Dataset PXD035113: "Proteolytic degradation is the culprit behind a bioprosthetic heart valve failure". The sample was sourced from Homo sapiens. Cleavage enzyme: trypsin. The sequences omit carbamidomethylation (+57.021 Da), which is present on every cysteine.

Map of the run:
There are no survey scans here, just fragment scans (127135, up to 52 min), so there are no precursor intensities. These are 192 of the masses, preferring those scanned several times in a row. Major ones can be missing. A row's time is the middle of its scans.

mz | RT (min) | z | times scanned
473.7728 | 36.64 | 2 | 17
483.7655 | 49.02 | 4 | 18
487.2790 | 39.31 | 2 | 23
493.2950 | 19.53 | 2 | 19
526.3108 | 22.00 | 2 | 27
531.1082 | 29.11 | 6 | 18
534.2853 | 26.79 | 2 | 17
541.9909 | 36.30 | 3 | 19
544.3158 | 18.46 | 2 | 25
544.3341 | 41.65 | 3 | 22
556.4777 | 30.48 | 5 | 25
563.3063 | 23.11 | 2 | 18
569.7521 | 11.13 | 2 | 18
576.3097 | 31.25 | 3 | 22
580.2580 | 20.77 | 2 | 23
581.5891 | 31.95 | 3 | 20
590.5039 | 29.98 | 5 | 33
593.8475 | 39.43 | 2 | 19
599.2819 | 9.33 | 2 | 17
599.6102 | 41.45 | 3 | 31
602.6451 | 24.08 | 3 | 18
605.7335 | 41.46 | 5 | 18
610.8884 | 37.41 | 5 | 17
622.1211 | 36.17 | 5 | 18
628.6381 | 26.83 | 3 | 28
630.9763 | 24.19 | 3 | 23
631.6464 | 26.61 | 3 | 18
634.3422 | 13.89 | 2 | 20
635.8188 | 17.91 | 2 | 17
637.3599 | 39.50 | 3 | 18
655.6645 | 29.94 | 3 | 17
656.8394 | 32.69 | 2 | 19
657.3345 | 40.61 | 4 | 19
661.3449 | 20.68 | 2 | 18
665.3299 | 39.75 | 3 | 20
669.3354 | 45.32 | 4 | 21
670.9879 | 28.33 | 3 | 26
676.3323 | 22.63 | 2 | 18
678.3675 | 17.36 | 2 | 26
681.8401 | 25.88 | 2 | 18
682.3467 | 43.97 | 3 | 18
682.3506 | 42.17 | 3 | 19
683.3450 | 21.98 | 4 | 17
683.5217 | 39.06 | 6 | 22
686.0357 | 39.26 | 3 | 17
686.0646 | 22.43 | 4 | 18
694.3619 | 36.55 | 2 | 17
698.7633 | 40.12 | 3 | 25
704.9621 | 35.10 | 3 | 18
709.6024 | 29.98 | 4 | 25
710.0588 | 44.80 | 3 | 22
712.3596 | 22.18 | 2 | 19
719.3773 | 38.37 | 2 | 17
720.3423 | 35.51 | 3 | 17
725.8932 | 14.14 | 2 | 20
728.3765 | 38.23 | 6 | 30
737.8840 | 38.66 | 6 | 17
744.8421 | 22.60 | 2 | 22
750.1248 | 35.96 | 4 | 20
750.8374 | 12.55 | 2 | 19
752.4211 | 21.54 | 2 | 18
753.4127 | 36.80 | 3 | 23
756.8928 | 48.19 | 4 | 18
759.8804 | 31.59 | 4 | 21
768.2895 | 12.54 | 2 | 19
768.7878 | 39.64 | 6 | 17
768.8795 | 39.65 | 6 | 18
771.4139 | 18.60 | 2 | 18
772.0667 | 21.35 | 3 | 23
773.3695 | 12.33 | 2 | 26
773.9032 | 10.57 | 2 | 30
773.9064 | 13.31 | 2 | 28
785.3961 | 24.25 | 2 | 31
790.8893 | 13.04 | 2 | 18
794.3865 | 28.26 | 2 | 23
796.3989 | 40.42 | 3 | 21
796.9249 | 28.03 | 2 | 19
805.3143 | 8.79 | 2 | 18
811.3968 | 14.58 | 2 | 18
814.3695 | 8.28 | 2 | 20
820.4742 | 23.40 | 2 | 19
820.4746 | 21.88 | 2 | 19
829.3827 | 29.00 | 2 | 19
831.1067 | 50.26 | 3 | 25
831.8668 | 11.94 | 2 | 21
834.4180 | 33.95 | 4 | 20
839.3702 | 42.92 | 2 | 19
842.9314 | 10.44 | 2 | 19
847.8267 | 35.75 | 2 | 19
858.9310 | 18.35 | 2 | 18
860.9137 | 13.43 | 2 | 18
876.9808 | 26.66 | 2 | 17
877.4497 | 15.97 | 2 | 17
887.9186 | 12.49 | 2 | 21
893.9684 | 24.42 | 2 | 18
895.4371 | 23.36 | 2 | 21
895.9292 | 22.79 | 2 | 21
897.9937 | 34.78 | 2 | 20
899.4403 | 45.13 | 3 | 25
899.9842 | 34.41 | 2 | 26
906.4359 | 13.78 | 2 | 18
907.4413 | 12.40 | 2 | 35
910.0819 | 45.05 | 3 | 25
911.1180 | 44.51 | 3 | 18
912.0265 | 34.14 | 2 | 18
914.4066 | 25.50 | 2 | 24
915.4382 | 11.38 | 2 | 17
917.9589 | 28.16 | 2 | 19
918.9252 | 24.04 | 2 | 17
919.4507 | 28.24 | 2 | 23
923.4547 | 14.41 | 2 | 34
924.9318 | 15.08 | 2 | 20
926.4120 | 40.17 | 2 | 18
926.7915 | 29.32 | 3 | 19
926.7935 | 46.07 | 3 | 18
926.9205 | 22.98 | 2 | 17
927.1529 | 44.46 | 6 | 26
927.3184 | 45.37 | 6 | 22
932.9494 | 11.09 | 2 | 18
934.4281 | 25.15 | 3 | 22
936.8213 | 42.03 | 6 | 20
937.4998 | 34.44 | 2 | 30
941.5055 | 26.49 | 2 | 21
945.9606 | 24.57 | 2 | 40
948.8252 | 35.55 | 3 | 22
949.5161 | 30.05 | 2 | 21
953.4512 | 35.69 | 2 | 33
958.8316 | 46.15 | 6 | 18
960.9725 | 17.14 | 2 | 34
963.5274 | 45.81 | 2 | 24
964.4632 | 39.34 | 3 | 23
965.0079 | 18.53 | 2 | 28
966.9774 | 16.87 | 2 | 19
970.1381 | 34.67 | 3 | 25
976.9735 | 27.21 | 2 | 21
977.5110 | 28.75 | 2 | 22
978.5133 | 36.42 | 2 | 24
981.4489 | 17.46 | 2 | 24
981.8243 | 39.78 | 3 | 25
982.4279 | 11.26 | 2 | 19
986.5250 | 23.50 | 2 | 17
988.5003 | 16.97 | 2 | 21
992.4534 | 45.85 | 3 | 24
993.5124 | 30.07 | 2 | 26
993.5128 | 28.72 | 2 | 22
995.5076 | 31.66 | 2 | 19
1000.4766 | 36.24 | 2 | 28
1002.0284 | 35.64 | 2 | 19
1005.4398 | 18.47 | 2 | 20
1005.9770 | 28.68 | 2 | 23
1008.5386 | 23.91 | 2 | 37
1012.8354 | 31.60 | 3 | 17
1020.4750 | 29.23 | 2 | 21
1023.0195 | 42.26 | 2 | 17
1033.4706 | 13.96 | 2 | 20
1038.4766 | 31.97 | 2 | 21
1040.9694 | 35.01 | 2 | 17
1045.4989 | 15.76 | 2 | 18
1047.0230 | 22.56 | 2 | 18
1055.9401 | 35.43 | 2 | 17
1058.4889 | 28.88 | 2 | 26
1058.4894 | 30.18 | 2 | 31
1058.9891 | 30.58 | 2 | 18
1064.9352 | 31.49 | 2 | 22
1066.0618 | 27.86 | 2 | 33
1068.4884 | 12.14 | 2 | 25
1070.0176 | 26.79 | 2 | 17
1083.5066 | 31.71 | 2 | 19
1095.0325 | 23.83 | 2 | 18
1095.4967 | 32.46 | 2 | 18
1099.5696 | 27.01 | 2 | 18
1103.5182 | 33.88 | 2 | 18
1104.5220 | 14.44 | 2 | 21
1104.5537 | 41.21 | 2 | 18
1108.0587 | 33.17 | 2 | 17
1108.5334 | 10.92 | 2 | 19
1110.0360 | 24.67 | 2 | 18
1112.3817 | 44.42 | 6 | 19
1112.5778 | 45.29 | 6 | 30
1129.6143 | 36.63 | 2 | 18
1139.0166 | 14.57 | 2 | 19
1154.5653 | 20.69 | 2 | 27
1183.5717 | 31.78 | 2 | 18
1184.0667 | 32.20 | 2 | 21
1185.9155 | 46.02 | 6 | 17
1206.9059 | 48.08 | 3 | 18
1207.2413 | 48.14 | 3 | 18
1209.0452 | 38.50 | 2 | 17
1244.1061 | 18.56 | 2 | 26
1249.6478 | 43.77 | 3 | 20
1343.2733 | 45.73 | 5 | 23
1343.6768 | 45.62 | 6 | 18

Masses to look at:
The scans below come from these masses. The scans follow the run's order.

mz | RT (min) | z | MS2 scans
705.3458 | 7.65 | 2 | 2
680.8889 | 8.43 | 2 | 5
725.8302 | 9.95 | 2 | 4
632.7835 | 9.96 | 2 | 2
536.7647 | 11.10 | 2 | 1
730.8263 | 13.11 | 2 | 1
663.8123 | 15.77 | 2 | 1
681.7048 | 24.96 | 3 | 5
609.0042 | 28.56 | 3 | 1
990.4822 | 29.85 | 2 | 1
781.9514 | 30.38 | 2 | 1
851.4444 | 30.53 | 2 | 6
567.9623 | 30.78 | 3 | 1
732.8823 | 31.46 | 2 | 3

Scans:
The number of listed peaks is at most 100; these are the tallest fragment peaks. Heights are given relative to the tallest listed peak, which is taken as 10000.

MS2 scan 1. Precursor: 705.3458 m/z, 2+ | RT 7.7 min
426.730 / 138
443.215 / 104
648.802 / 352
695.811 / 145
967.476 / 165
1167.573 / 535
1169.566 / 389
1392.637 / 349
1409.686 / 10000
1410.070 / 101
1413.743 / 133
Interpreted peaks:
| m/z | ion |
|---|---|
| 426.73 | y6++ |
| 967.48 | y7+ |
| 1167.57 | y9+ |
| 648.80 | y10++ |
| 443.22 | b4+ |
| 1409.69 | p+ |
Assignment: IEEADCKNKFR
Confidence in the match: 90%
Alternatives: none found

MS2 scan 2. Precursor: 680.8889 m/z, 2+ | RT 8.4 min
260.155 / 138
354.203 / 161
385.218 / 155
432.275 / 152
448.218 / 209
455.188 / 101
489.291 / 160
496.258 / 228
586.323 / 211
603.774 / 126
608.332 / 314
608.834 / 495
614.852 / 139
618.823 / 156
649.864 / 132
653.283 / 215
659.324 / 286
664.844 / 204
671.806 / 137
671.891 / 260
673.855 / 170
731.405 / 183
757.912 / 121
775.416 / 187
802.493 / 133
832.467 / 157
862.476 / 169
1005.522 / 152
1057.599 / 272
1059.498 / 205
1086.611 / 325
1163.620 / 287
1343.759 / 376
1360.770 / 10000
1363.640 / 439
Interpreted peaks:
| m/z | ion |
|---|---|
| 731.41 | y6+ |
| 832.47 | y7+ |
| 1057.60 | y9+ |
| 432.28 | b3+ |
| 1086.61 | b9+ |
| 671.89 | p-H2O++ |
| 1360.77 | p+ |
Assignment: RFKPTLSQQQK
Confidence in the match: 85%
Alternatives: none found

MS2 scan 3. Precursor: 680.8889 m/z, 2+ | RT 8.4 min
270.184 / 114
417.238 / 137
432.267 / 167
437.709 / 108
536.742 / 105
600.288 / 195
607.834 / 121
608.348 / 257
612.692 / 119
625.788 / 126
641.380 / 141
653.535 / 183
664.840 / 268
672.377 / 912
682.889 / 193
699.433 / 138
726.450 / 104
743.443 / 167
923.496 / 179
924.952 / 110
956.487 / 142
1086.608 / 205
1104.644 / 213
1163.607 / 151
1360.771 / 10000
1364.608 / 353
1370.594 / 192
Interpreted peaks:
| m/z | ion |
|---|---|
| 432.27 | b3+ |
| 743.44 | b6+ |
| 1086.61 | b9+ |
| 607.83 | b10++ |
| 672.38 | p-NH3++ |
| 1360.77 | p+ |
Assignment: RFKPTLSQQQK
Confidence in the match: 60%
Alternatives: none found

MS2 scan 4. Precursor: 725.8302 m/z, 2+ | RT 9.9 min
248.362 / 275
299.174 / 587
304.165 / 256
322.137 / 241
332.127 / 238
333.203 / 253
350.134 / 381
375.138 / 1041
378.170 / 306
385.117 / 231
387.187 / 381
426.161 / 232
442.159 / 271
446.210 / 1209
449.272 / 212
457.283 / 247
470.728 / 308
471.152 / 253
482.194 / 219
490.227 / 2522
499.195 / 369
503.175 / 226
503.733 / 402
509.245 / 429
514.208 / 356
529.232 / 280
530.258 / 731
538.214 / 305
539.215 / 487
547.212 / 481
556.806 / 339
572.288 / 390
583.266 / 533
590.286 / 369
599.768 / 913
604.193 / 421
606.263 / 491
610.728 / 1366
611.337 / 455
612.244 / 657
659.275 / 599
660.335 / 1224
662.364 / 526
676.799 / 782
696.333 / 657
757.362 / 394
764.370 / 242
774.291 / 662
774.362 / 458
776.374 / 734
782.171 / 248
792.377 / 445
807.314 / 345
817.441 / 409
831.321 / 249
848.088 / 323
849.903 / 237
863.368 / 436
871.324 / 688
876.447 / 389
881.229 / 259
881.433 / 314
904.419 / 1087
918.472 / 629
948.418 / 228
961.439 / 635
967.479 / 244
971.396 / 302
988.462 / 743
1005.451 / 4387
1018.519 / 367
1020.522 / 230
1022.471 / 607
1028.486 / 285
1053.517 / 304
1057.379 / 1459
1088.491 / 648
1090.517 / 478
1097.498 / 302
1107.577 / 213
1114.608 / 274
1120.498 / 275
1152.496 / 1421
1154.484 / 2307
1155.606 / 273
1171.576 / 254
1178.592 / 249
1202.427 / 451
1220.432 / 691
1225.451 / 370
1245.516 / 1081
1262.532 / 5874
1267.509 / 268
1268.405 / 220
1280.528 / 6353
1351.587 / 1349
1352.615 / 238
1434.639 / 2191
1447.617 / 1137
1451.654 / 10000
Interpreted peaks:
| m/z | ion |
|---|---|
| 304.17 | y2+ |
| 490.23 | y4+ |
| 660.34 | y6+ |
| 904.42 | y8+ |
| 1005.45 | y9+ |
| 1152.50 | y10+ |
| 1280.53 | y11+ |
| 1351.59 | y12+ |
| 299.17 | b3+ |
| 446.21 | b4+ |
| 961.44 | b9+ |
| 757.36 | y7-H2O+ |
| 1088.49 | y10-CH4SO+ |
| 1262.53 | y11-H2O+ |
| 659.28 | b6-NH3+ |
| 774.29 | b7-NH3+ |
Assignment: VAQM(+15.99)TEDAVDAER
Confidence in the match: 99%
Alternatives: none found

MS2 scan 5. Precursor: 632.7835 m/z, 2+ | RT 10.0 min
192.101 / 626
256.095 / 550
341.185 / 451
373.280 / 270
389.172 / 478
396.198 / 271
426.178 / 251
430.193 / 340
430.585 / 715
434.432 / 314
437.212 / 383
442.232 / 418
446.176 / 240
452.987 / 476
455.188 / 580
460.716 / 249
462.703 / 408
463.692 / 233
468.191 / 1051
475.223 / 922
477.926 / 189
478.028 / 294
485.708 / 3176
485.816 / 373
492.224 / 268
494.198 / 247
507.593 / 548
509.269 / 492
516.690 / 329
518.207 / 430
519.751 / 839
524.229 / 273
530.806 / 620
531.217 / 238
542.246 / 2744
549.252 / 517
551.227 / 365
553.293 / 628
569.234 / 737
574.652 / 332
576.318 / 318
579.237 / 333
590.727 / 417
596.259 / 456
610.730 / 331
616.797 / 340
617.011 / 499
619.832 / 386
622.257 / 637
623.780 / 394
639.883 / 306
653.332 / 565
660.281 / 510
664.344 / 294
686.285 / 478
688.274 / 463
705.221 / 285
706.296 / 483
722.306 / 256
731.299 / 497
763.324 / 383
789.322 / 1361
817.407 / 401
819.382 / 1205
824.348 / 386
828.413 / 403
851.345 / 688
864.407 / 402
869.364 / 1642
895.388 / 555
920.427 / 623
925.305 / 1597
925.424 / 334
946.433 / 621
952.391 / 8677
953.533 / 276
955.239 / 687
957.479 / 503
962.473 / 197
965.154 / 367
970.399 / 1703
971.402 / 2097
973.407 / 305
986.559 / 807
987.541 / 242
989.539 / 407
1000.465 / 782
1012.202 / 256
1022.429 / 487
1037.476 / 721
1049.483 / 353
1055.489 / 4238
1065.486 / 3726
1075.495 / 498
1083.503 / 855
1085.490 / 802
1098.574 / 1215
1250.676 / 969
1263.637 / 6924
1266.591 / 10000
Interpreted peaks:
| m/z | ion |
|---|---|
| 1000.47 | y9+ |
| 596.26 | b5+ |
| 869.36 | b8+ |
| 970.40 | b9+ |
| 485.71 | b9++ |
| 1083.50 | b10+ |
| 542.25 | b10++ |
| 722.31 | b7-H2O+ |
| 851.35 | b8-H2O+ |
| 426.18 | b8-H2O++ |
| 952.39 | b9-H2O+ |
| 1065.49 | b10-H2O+ |
| 623.78 | p-H2O++ |
| 389.17 | internal-HGHG |
Assignment: YTHGHGSETLY
Confidence in the match: 98%
Alternatives: none found

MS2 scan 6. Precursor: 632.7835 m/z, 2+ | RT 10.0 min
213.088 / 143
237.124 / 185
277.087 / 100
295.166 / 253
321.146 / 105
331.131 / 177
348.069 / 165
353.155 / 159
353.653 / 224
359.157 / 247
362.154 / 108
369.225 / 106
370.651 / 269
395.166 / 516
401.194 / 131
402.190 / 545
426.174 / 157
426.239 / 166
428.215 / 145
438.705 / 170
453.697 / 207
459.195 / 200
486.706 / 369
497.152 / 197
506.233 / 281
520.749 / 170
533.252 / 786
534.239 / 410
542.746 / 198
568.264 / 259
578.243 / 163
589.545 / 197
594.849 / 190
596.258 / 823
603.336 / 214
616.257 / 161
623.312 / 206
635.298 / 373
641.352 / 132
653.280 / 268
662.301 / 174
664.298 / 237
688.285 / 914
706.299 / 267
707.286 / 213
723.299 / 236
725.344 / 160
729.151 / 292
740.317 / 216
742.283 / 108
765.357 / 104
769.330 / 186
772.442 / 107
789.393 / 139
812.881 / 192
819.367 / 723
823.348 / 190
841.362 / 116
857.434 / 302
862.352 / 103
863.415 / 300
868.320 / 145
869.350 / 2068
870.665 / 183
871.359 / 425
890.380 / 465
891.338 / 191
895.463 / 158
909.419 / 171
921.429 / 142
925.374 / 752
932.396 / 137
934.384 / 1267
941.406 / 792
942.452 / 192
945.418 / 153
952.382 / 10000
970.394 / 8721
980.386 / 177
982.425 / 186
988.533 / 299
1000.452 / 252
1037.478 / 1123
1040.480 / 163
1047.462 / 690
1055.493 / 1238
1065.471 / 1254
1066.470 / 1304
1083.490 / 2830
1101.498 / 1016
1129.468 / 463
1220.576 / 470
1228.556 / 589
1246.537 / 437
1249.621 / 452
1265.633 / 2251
Same precursor as scan 5 and at about the same time. Shared peaks include that scan's b5+, b8+, b9+, b10+ and y9+.
Interpreted peaks:
| m/z | ion |
|---|---|
| 295.17 | y2+ |
| 1000.45 | y9+ |
| 1101.50 | y10+ |
| 459.20 | b4+ |
| 596.26 | b5+ |
| 653.28 | b6+ |
| 740.32 | b7+ |
| 869.35 | b8+ |
| 970.39 | b9+ |
| 1083.49 | b10+ |
| 982.43 | y9-H2O+ |
| 578.24 | b5-H2O+ |
| 426.17 | b8-H2O++ |
| 952.38 | b9-H2O+ |
| 1065.47 | b10-H2O+ |
| 237.12 | a2+ |
| 568.26 | a5+ |
| 841.36 | a8+ |
| 1055.49 | a10+ |
| 1066.47 | b10-H2O+ M+1 |
Assignment: YTHGHGSETLY
Confidence in the match: 99%
Alternatives: none found

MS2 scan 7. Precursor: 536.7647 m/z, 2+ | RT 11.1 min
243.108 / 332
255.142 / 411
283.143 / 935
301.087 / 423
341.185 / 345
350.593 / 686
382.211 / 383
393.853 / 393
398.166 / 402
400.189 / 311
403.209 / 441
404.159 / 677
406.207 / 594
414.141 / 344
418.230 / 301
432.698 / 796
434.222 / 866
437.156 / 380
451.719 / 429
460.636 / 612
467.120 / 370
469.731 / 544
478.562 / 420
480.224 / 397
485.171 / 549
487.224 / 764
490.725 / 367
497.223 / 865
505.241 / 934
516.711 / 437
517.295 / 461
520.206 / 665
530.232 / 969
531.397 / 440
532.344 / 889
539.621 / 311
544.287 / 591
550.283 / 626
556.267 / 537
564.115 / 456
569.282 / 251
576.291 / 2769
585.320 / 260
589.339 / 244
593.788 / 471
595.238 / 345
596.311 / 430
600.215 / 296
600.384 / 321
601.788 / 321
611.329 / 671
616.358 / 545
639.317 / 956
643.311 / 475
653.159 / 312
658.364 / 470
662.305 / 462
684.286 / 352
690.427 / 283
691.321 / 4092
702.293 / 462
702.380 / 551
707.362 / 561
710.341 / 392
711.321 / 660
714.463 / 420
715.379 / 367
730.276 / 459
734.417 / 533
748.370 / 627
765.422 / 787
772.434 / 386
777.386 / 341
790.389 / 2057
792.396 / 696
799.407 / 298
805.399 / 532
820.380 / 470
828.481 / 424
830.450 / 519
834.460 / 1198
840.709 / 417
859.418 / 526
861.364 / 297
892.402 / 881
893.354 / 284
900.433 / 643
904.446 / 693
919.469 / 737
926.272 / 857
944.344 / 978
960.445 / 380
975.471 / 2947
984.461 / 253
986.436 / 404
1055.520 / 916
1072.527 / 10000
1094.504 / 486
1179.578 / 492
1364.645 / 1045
Interpreted peaks:
| m/z | ion |
|---|---|
| 434.22 | y4+ |
| 576.29 | y6+ |
| 691.32 | y7+ |
| 790.39 | y8+ |
| 975.47 | y10+ |
| 283.14 | b3+ |
| 382.21 | b4+ |
| 639.32 | b7+ |
| 900.43 | y9-H2O+ |
| 255.14 | a3+ |
| 1072.53 | p+ |
Assignment: PGQVDAAMAGR
Confidence in the match: 99%
Alternatives: none found

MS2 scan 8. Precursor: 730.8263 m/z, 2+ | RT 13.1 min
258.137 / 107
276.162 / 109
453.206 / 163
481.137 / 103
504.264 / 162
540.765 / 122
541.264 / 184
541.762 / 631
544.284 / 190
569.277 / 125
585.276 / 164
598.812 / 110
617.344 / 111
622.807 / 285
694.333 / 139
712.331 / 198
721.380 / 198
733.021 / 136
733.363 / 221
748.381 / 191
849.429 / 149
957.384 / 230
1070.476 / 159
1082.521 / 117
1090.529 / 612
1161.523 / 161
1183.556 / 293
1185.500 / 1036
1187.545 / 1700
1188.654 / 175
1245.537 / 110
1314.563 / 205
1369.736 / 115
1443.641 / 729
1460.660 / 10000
Interpreted peaks:
| m/z | ion |
|---|---|
| 504.26 | y4+ |
| 957.38 | b7+ |
| 1070.48 | b8+ |
| 1185.50 | b9+ |
| 1314.56 | b10+ |
Assignment: RGQYCYELDEK
Confidence in the match: 70%
Alternatives: none found

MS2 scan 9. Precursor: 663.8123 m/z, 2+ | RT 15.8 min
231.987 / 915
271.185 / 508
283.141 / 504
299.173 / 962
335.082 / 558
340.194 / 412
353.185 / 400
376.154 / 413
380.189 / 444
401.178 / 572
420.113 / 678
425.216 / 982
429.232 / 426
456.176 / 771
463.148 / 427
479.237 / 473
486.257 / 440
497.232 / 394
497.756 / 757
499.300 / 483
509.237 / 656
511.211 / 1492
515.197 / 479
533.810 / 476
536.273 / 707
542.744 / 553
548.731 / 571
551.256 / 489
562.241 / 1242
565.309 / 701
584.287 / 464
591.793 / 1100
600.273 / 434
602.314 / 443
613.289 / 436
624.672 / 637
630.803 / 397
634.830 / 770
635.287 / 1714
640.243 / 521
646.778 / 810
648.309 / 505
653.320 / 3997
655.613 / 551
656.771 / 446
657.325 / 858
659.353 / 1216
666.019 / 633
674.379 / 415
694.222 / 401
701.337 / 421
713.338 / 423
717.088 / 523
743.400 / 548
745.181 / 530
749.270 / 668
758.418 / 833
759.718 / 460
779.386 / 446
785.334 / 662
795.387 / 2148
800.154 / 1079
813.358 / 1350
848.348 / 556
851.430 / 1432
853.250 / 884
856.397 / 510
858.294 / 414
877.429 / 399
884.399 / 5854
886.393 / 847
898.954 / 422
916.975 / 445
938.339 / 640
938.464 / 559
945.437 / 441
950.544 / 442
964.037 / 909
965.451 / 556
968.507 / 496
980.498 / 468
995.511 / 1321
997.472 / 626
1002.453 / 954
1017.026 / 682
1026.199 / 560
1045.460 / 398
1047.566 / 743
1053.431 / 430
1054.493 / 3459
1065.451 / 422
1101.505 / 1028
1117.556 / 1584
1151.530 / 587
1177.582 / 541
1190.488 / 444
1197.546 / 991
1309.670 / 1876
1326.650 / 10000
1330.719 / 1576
Interpreted peaks:
| m/z | ion |
|---|---|
| 425.22 | y3+ |
| 653.32 | y5+ |
| 813.36 | y6+ |
| 884.40 | y7+ |
| 997.47 | y8+ |
| 1054.49 | y9+ |
| 591.79 | y10++ |
| 635.29 | y11++ |
| 497.23 | b6-NH3+ |
| 785.33 | b8-H2O+ |
| 299.17 | internal-QGL |
Assignment: GSQGLACEVSYR
Confidence in the match: 99%
Alternatives: none found

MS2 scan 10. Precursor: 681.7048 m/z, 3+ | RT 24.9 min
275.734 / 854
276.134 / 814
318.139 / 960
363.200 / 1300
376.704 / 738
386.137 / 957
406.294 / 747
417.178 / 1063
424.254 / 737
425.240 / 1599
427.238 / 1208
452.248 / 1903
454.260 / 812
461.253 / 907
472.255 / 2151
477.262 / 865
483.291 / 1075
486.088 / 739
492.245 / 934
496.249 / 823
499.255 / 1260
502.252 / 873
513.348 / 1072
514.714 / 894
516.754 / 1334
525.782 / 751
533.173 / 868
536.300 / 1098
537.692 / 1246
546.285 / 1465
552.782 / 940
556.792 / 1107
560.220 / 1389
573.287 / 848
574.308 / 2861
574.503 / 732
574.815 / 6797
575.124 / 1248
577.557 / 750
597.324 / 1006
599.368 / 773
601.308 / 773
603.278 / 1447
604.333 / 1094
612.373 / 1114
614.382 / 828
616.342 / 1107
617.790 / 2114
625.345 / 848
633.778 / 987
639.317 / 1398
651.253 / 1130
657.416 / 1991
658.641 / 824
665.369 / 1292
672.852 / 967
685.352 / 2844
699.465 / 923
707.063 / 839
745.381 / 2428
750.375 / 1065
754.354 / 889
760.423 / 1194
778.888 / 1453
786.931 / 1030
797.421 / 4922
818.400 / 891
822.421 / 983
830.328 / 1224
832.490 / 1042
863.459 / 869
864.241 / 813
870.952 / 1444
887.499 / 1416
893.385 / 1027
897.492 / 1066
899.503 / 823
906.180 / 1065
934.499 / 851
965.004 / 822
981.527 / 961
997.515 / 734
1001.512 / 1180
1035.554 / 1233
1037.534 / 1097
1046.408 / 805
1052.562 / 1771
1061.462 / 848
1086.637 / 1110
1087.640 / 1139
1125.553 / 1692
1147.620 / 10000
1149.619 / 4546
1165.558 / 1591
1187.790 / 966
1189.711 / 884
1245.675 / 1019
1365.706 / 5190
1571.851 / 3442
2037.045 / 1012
Interpreted peaks:
| m/z | ion |
|---|---|
| 604.33 | y5+ |
| 1147.62 | y10+ |
| 574.31 | y10++ |
| 1571.85 | y14+ |
| 276.13 | b2+ |
| 472.26 | b4+ |
| 797.42 | b7+ |
| 525.78 | b10++ |
| 832.49 | b8-CH4SO+ |
Assignment: M(+15.99)KPVPDLVPGNFKSQLQ(+0.98)K
Confidence in the match: 20%
Alternatives: M(+15.99)KPVPDLVPGNFKSQ(+0.98)LQK (confidence 15%)
These differ only in where the modification sits.

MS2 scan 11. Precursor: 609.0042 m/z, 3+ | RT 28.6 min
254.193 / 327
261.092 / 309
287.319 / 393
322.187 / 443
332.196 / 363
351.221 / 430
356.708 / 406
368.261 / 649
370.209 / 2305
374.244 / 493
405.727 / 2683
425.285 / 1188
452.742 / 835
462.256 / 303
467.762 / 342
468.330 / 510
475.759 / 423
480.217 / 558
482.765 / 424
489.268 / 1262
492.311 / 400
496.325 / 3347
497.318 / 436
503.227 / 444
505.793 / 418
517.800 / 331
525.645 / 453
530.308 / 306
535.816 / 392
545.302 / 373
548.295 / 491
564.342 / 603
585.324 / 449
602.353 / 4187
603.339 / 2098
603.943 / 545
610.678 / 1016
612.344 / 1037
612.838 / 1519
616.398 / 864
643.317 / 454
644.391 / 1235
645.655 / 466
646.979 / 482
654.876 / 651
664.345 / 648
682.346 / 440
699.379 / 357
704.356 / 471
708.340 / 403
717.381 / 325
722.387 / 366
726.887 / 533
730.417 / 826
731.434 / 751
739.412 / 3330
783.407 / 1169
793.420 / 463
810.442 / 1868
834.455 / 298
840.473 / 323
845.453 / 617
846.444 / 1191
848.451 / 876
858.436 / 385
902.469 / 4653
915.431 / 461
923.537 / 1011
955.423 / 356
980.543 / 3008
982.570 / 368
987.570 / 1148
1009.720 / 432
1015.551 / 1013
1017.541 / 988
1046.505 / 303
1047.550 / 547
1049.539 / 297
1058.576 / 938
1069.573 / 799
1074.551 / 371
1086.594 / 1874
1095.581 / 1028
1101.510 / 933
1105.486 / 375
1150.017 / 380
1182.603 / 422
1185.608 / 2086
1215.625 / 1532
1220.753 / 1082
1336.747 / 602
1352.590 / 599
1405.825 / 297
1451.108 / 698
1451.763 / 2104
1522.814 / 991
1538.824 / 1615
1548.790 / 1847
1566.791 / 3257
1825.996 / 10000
Interpreted peaks: nothing assigned
Assignment: unidentified

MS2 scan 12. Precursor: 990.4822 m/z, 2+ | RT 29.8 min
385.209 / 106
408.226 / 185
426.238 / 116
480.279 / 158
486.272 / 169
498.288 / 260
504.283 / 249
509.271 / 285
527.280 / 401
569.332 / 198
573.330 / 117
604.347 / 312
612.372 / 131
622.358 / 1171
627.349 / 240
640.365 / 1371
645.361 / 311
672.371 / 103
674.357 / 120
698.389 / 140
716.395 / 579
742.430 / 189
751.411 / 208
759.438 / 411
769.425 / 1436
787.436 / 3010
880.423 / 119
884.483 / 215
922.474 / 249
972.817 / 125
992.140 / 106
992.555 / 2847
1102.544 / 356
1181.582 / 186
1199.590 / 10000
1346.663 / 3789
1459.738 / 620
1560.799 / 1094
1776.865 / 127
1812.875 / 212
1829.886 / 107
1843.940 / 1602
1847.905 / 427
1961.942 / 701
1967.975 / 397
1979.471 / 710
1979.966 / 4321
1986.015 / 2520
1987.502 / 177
Interpreted peaks:
| m/z | ion |
|---|---|
| 1776.87 | b17+ |
| 1847.91 | b18+ |
| 880.42 | b17-NH3++ |
| 1829.89 | b18-H2O+ |
| 1979.97 | p+ |
Assignment: QKTGLDSPTGIDFSDITAN
Confidence in the match: 60%
Alternatives: none found

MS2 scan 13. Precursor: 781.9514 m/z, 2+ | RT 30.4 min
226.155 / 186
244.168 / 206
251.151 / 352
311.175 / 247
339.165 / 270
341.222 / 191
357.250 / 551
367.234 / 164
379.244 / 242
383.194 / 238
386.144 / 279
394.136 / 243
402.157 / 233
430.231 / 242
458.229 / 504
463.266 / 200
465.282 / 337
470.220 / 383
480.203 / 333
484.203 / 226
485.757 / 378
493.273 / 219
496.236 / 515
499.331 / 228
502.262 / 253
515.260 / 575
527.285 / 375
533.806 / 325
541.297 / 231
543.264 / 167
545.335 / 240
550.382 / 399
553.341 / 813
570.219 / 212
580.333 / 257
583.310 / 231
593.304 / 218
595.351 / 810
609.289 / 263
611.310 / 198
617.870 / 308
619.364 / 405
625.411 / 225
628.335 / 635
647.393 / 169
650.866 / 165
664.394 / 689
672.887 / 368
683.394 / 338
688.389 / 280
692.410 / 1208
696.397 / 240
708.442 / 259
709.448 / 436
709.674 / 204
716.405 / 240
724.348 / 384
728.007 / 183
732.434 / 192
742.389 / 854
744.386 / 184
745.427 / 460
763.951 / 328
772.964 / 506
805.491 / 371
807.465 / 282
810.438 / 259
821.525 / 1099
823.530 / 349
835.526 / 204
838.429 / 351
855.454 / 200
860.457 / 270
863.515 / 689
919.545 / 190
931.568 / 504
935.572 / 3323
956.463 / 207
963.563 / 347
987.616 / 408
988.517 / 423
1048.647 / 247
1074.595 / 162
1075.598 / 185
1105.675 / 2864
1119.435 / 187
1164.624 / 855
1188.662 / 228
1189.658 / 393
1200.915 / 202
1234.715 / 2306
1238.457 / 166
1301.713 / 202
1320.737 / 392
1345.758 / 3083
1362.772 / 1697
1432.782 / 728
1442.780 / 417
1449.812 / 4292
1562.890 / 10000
Interpreted peaks:
| m/z | ion |
|---|---|
| 244.17 | y2+ |
| 357.25 | y3+ |
| 595.35 | y5+ |
| 708.44 | y6+ |
| 821.53 | y7+ |
| 935.57 | y8+ |
| 1048.65 | y9+ |
| 1105.68 | y10+ |
| 553.34 | y10++ |
| 1234.72 | y11+ |
| 617.87 | y11++ |
| 1362.77 | y12+ |
| 1449.81 | y13+ |
| 458.23 | b4+ |
| 628.34 | b6+ |
| 855.45 | b8+ |
| 226.16 | y2-H2O+ |
| 1345.76 | y12-NH3+ |
| 672.89 | y12-H2O++ |
| 1432.78 | y13-NH3+ |
| 716.41 | y13-H2O++ |
| 311.18 | b3-H2O+ |
| 611.31 | b6-NH3+ |
| 838.43 | b8-NH3+ |
| 1301.71 | b12-H2O+ |
| 430.23 | a4+ |
| 1562.89 | p+ |
| 251.15 | internal-HL |
| 341.22 | internal-INI |
| 465.28 | internal-ILTH |
Assignment: LSQEGINILTHLPK
Confidence in the match: 99%
Alternatives: none found

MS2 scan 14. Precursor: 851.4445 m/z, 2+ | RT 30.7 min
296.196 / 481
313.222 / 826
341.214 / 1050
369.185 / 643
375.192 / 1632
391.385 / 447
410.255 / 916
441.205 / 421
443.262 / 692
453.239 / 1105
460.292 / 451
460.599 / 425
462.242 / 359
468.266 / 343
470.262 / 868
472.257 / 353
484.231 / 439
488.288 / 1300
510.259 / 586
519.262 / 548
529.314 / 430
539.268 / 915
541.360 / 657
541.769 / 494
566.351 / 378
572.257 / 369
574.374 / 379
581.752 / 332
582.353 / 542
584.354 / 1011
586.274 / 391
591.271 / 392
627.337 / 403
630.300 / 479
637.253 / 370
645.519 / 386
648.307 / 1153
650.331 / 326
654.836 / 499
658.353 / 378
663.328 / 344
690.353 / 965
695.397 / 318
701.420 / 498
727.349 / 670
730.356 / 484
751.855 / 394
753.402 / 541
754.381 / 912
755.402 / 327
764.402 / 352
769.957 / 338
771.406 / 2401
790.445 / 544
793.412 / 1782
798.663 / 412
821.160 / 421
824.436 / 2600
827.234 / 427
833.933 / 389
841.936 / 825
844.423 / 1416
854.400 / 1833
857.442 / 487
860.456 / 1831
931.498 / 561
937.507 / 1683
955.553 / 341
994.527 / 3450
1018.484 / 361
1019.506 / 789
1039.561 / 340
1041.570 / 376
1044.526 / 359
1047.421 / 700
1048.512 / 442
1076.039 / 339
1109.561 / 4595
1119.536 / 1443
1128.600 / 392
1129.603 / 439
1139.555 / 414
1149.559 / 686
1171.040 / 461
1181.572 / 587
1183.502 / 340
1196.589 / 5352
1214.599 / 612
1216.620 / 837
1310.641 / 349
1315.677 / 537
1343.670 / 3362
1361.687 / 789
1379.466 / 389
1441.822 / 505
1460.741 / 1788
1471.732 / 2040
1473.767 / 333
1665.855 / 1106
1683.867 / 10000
Interpreted peaks:
| m/z | ion |
|---|---|
| 468.27 | y4+ |
| 695.40 | y6+ |
| 1018.48 | y8+ |
| 1119.54 | y9+ |
| 1460.74 | y12+ |
| 470.26 | b4+ |
| 1214.60 | y10-H2O+ |
| 453.24 | b4-NH3+ |
| 1216.62 | b10-H2O+ |
| 1315.68 | b11-H2O+ |
| 727.35 | b12-NH3++ |
Assignment: QIDLLTYCNLVHGR
Confidence in the match: 90%
Alternatives: none found

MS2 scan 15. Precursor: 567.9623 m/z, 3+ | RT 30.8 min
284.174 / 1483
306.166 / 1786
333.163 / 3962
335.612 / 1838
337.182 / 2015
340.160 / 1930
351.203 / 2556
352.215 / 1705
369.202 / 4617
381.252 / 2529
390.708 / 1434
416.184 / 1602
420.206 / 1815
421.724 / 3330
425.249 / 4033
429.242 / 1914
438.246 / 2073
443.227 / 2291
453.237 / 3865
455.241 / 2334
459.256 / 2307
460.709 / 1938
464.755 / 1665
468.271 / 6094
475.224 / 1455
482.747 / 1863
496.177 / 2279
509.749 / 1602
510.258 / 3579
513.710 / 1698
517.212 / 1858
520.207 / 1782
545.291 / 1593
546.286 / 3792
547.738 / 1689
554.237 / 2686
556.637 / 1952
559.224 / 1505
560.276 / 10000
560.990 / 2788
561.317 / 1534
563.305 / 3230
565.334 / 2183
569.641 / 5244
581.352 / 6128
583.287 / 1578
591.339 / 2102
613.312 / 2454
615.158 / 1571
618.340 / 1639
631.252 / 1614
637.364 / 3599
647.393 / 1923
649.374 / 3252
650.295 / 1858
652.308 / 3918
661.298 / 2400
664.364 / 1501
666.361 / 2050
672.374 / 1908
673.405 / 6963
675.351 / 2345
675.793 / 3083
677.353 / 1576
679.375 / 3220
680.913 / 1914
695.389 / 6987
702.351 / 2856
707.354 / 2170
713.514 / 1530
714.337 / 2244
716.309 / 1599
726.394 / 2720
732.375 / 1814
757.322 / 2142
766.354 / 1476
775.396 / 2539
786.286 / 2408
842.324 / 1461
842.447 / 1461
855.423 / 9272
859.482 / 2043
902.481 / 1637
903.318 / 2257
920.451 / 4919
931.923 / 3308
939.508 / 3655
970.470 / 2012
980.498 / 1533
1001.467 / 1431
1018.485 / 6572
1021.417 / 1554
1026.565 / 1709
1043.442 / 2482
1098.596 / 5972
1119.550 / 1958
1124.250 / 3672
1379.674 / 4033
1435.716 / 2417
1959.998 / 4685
The same neutral mass as scan 14, in a different charge state and at about the same time. The peaks in common include scan 14's y4+, y6+, y8+ and y9+.
Interpreted peaks:
| m/z | ion |
|---|---|
| 369.20 | y3+ |
| 468.27 | y4+ |
| 581.35 | y5+ |
| 695.39 | y6+ |
| 855.42 | y7+ |
| 1018.49 | y8+ |
| 509.75 | y8++ |
| 1119.55 | y9+ |
| 560.28 | y9++ |
| 1001.47 | y8-NH3+ |
| 453.24 | b4-NH3+ |
| 565.33 | b5-H2O+ |
Assignment: QIDLLTYCNLVHGR
Confidence in the match: 99%
Alternatives: none found

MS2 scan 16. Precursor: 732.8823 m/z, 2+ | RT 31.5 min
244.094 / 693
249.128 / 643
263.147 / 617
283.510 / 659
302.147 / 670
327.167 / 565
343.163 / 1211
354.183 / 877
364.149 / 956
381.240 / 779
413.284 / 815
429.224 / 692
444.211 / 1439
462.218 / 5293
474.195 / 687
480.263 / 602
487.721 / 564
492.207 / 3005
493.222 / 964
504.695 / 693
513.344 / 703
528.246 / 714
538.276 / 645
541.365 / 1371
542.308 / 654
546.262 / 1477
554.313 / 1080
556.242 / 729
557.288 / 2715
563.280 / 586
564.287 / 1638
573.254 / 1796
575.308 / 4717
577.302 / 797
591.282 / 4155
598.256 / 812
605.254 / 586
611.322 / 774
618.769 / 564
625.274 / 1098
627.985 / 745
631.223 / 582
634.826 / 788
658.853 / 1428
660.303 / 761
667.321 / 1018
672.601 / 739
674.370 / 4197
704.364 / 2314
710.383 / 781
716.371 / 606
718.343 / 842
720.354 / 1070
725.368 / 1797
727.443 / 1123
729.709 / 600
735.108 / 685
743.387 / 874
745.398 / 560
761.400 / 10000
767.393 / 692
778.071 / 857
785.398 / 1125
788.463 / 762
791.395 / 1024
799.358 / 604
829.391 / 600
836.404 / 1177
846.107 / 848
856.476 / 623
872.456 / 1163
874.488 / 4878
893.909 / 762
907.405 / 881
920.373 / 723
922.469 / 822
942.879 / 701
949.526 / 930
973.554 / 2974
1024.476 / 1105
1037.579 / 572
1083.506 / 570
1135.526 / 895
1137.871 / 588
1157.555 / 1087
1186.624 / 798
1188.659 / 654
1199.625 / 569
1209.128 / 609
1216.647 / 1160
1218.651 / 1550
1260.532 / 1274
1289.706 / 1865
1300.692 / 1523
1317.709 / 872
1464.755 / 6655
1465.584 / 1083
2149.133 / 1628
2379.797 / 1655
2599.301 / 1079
Interpreted peaks:
| m/z | ion |
|---|---|
| 462.22 | y4+ |
| 575.31 | y5+ |
| 674.37 | y6+ |
| 761.40 | y7+ |
| 874.49 | y8+ |
| 973.55 | y9+ |
| 1216.65 | y11+ |
| 249.13 | b2+ |
| 364.15 | b3+ |
| 492.21 | b4+ |
| 591.28 | b5+ |
| 704.36 | b6+ |
| 791.40 | b7+ |
| 1188.66 | b11+ |
| 1317.71 | b12+ |
| 444.21 | y4-H2O+ |
| 557.29 | y5-H2O+ |
| 743.39 | y7-H2O+ |
| 856.48 | y8-H2O+ |
| 542.31 | y10-H2O++ |
| 1199.63 | y11-NH3+ |
| 474.20 | b4-H2O+ |
| 872.46 | b8-H2O+ |
| 1300.69 | b12-NH3+ |
| 563.28 | a5+ |
| 1289.71 | a12+ |
| 1464.76 | p+ |
| 244.09 | internal-DQ |
| 343.16 | internal-DQV |
Assignment: FTDQVLSVLKGEE
Confidence in the match: 99%
Alternatives: none found

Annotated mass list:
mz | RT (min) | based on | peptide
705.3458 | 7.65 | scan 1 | IEEADCKNKFR
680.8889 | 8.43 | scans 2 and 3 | RFKPTLSQQQK
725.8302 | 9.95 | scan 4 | VAQM(+15.99)TEDAVDAER
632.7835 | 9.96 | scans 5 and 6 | YTHGHGSETLY
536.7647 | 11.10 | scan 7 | PGQVDAAMAGR
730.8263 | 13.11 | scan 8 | RGQYCYELDEK (uncertain)
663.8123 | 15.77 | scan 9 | GSQGLACEVSYR
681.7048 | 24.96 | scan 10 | M(+15.99)KPVPDLVPGNFKSQLQ(+0.98)K (only a guess)
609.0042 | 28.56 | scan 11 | unknown
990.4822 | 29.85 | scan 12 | QKTGLDSPTGIDFSDITAN (uncertain)
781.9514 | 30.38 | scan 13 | LSQEGINILTHLPK
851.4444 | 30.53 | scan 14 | QIDLLTYCNLVHGR
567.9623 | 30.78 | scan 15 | QIDLLTYCNLVHGR
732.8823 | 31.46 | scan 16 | FTDQVLSVLKGEE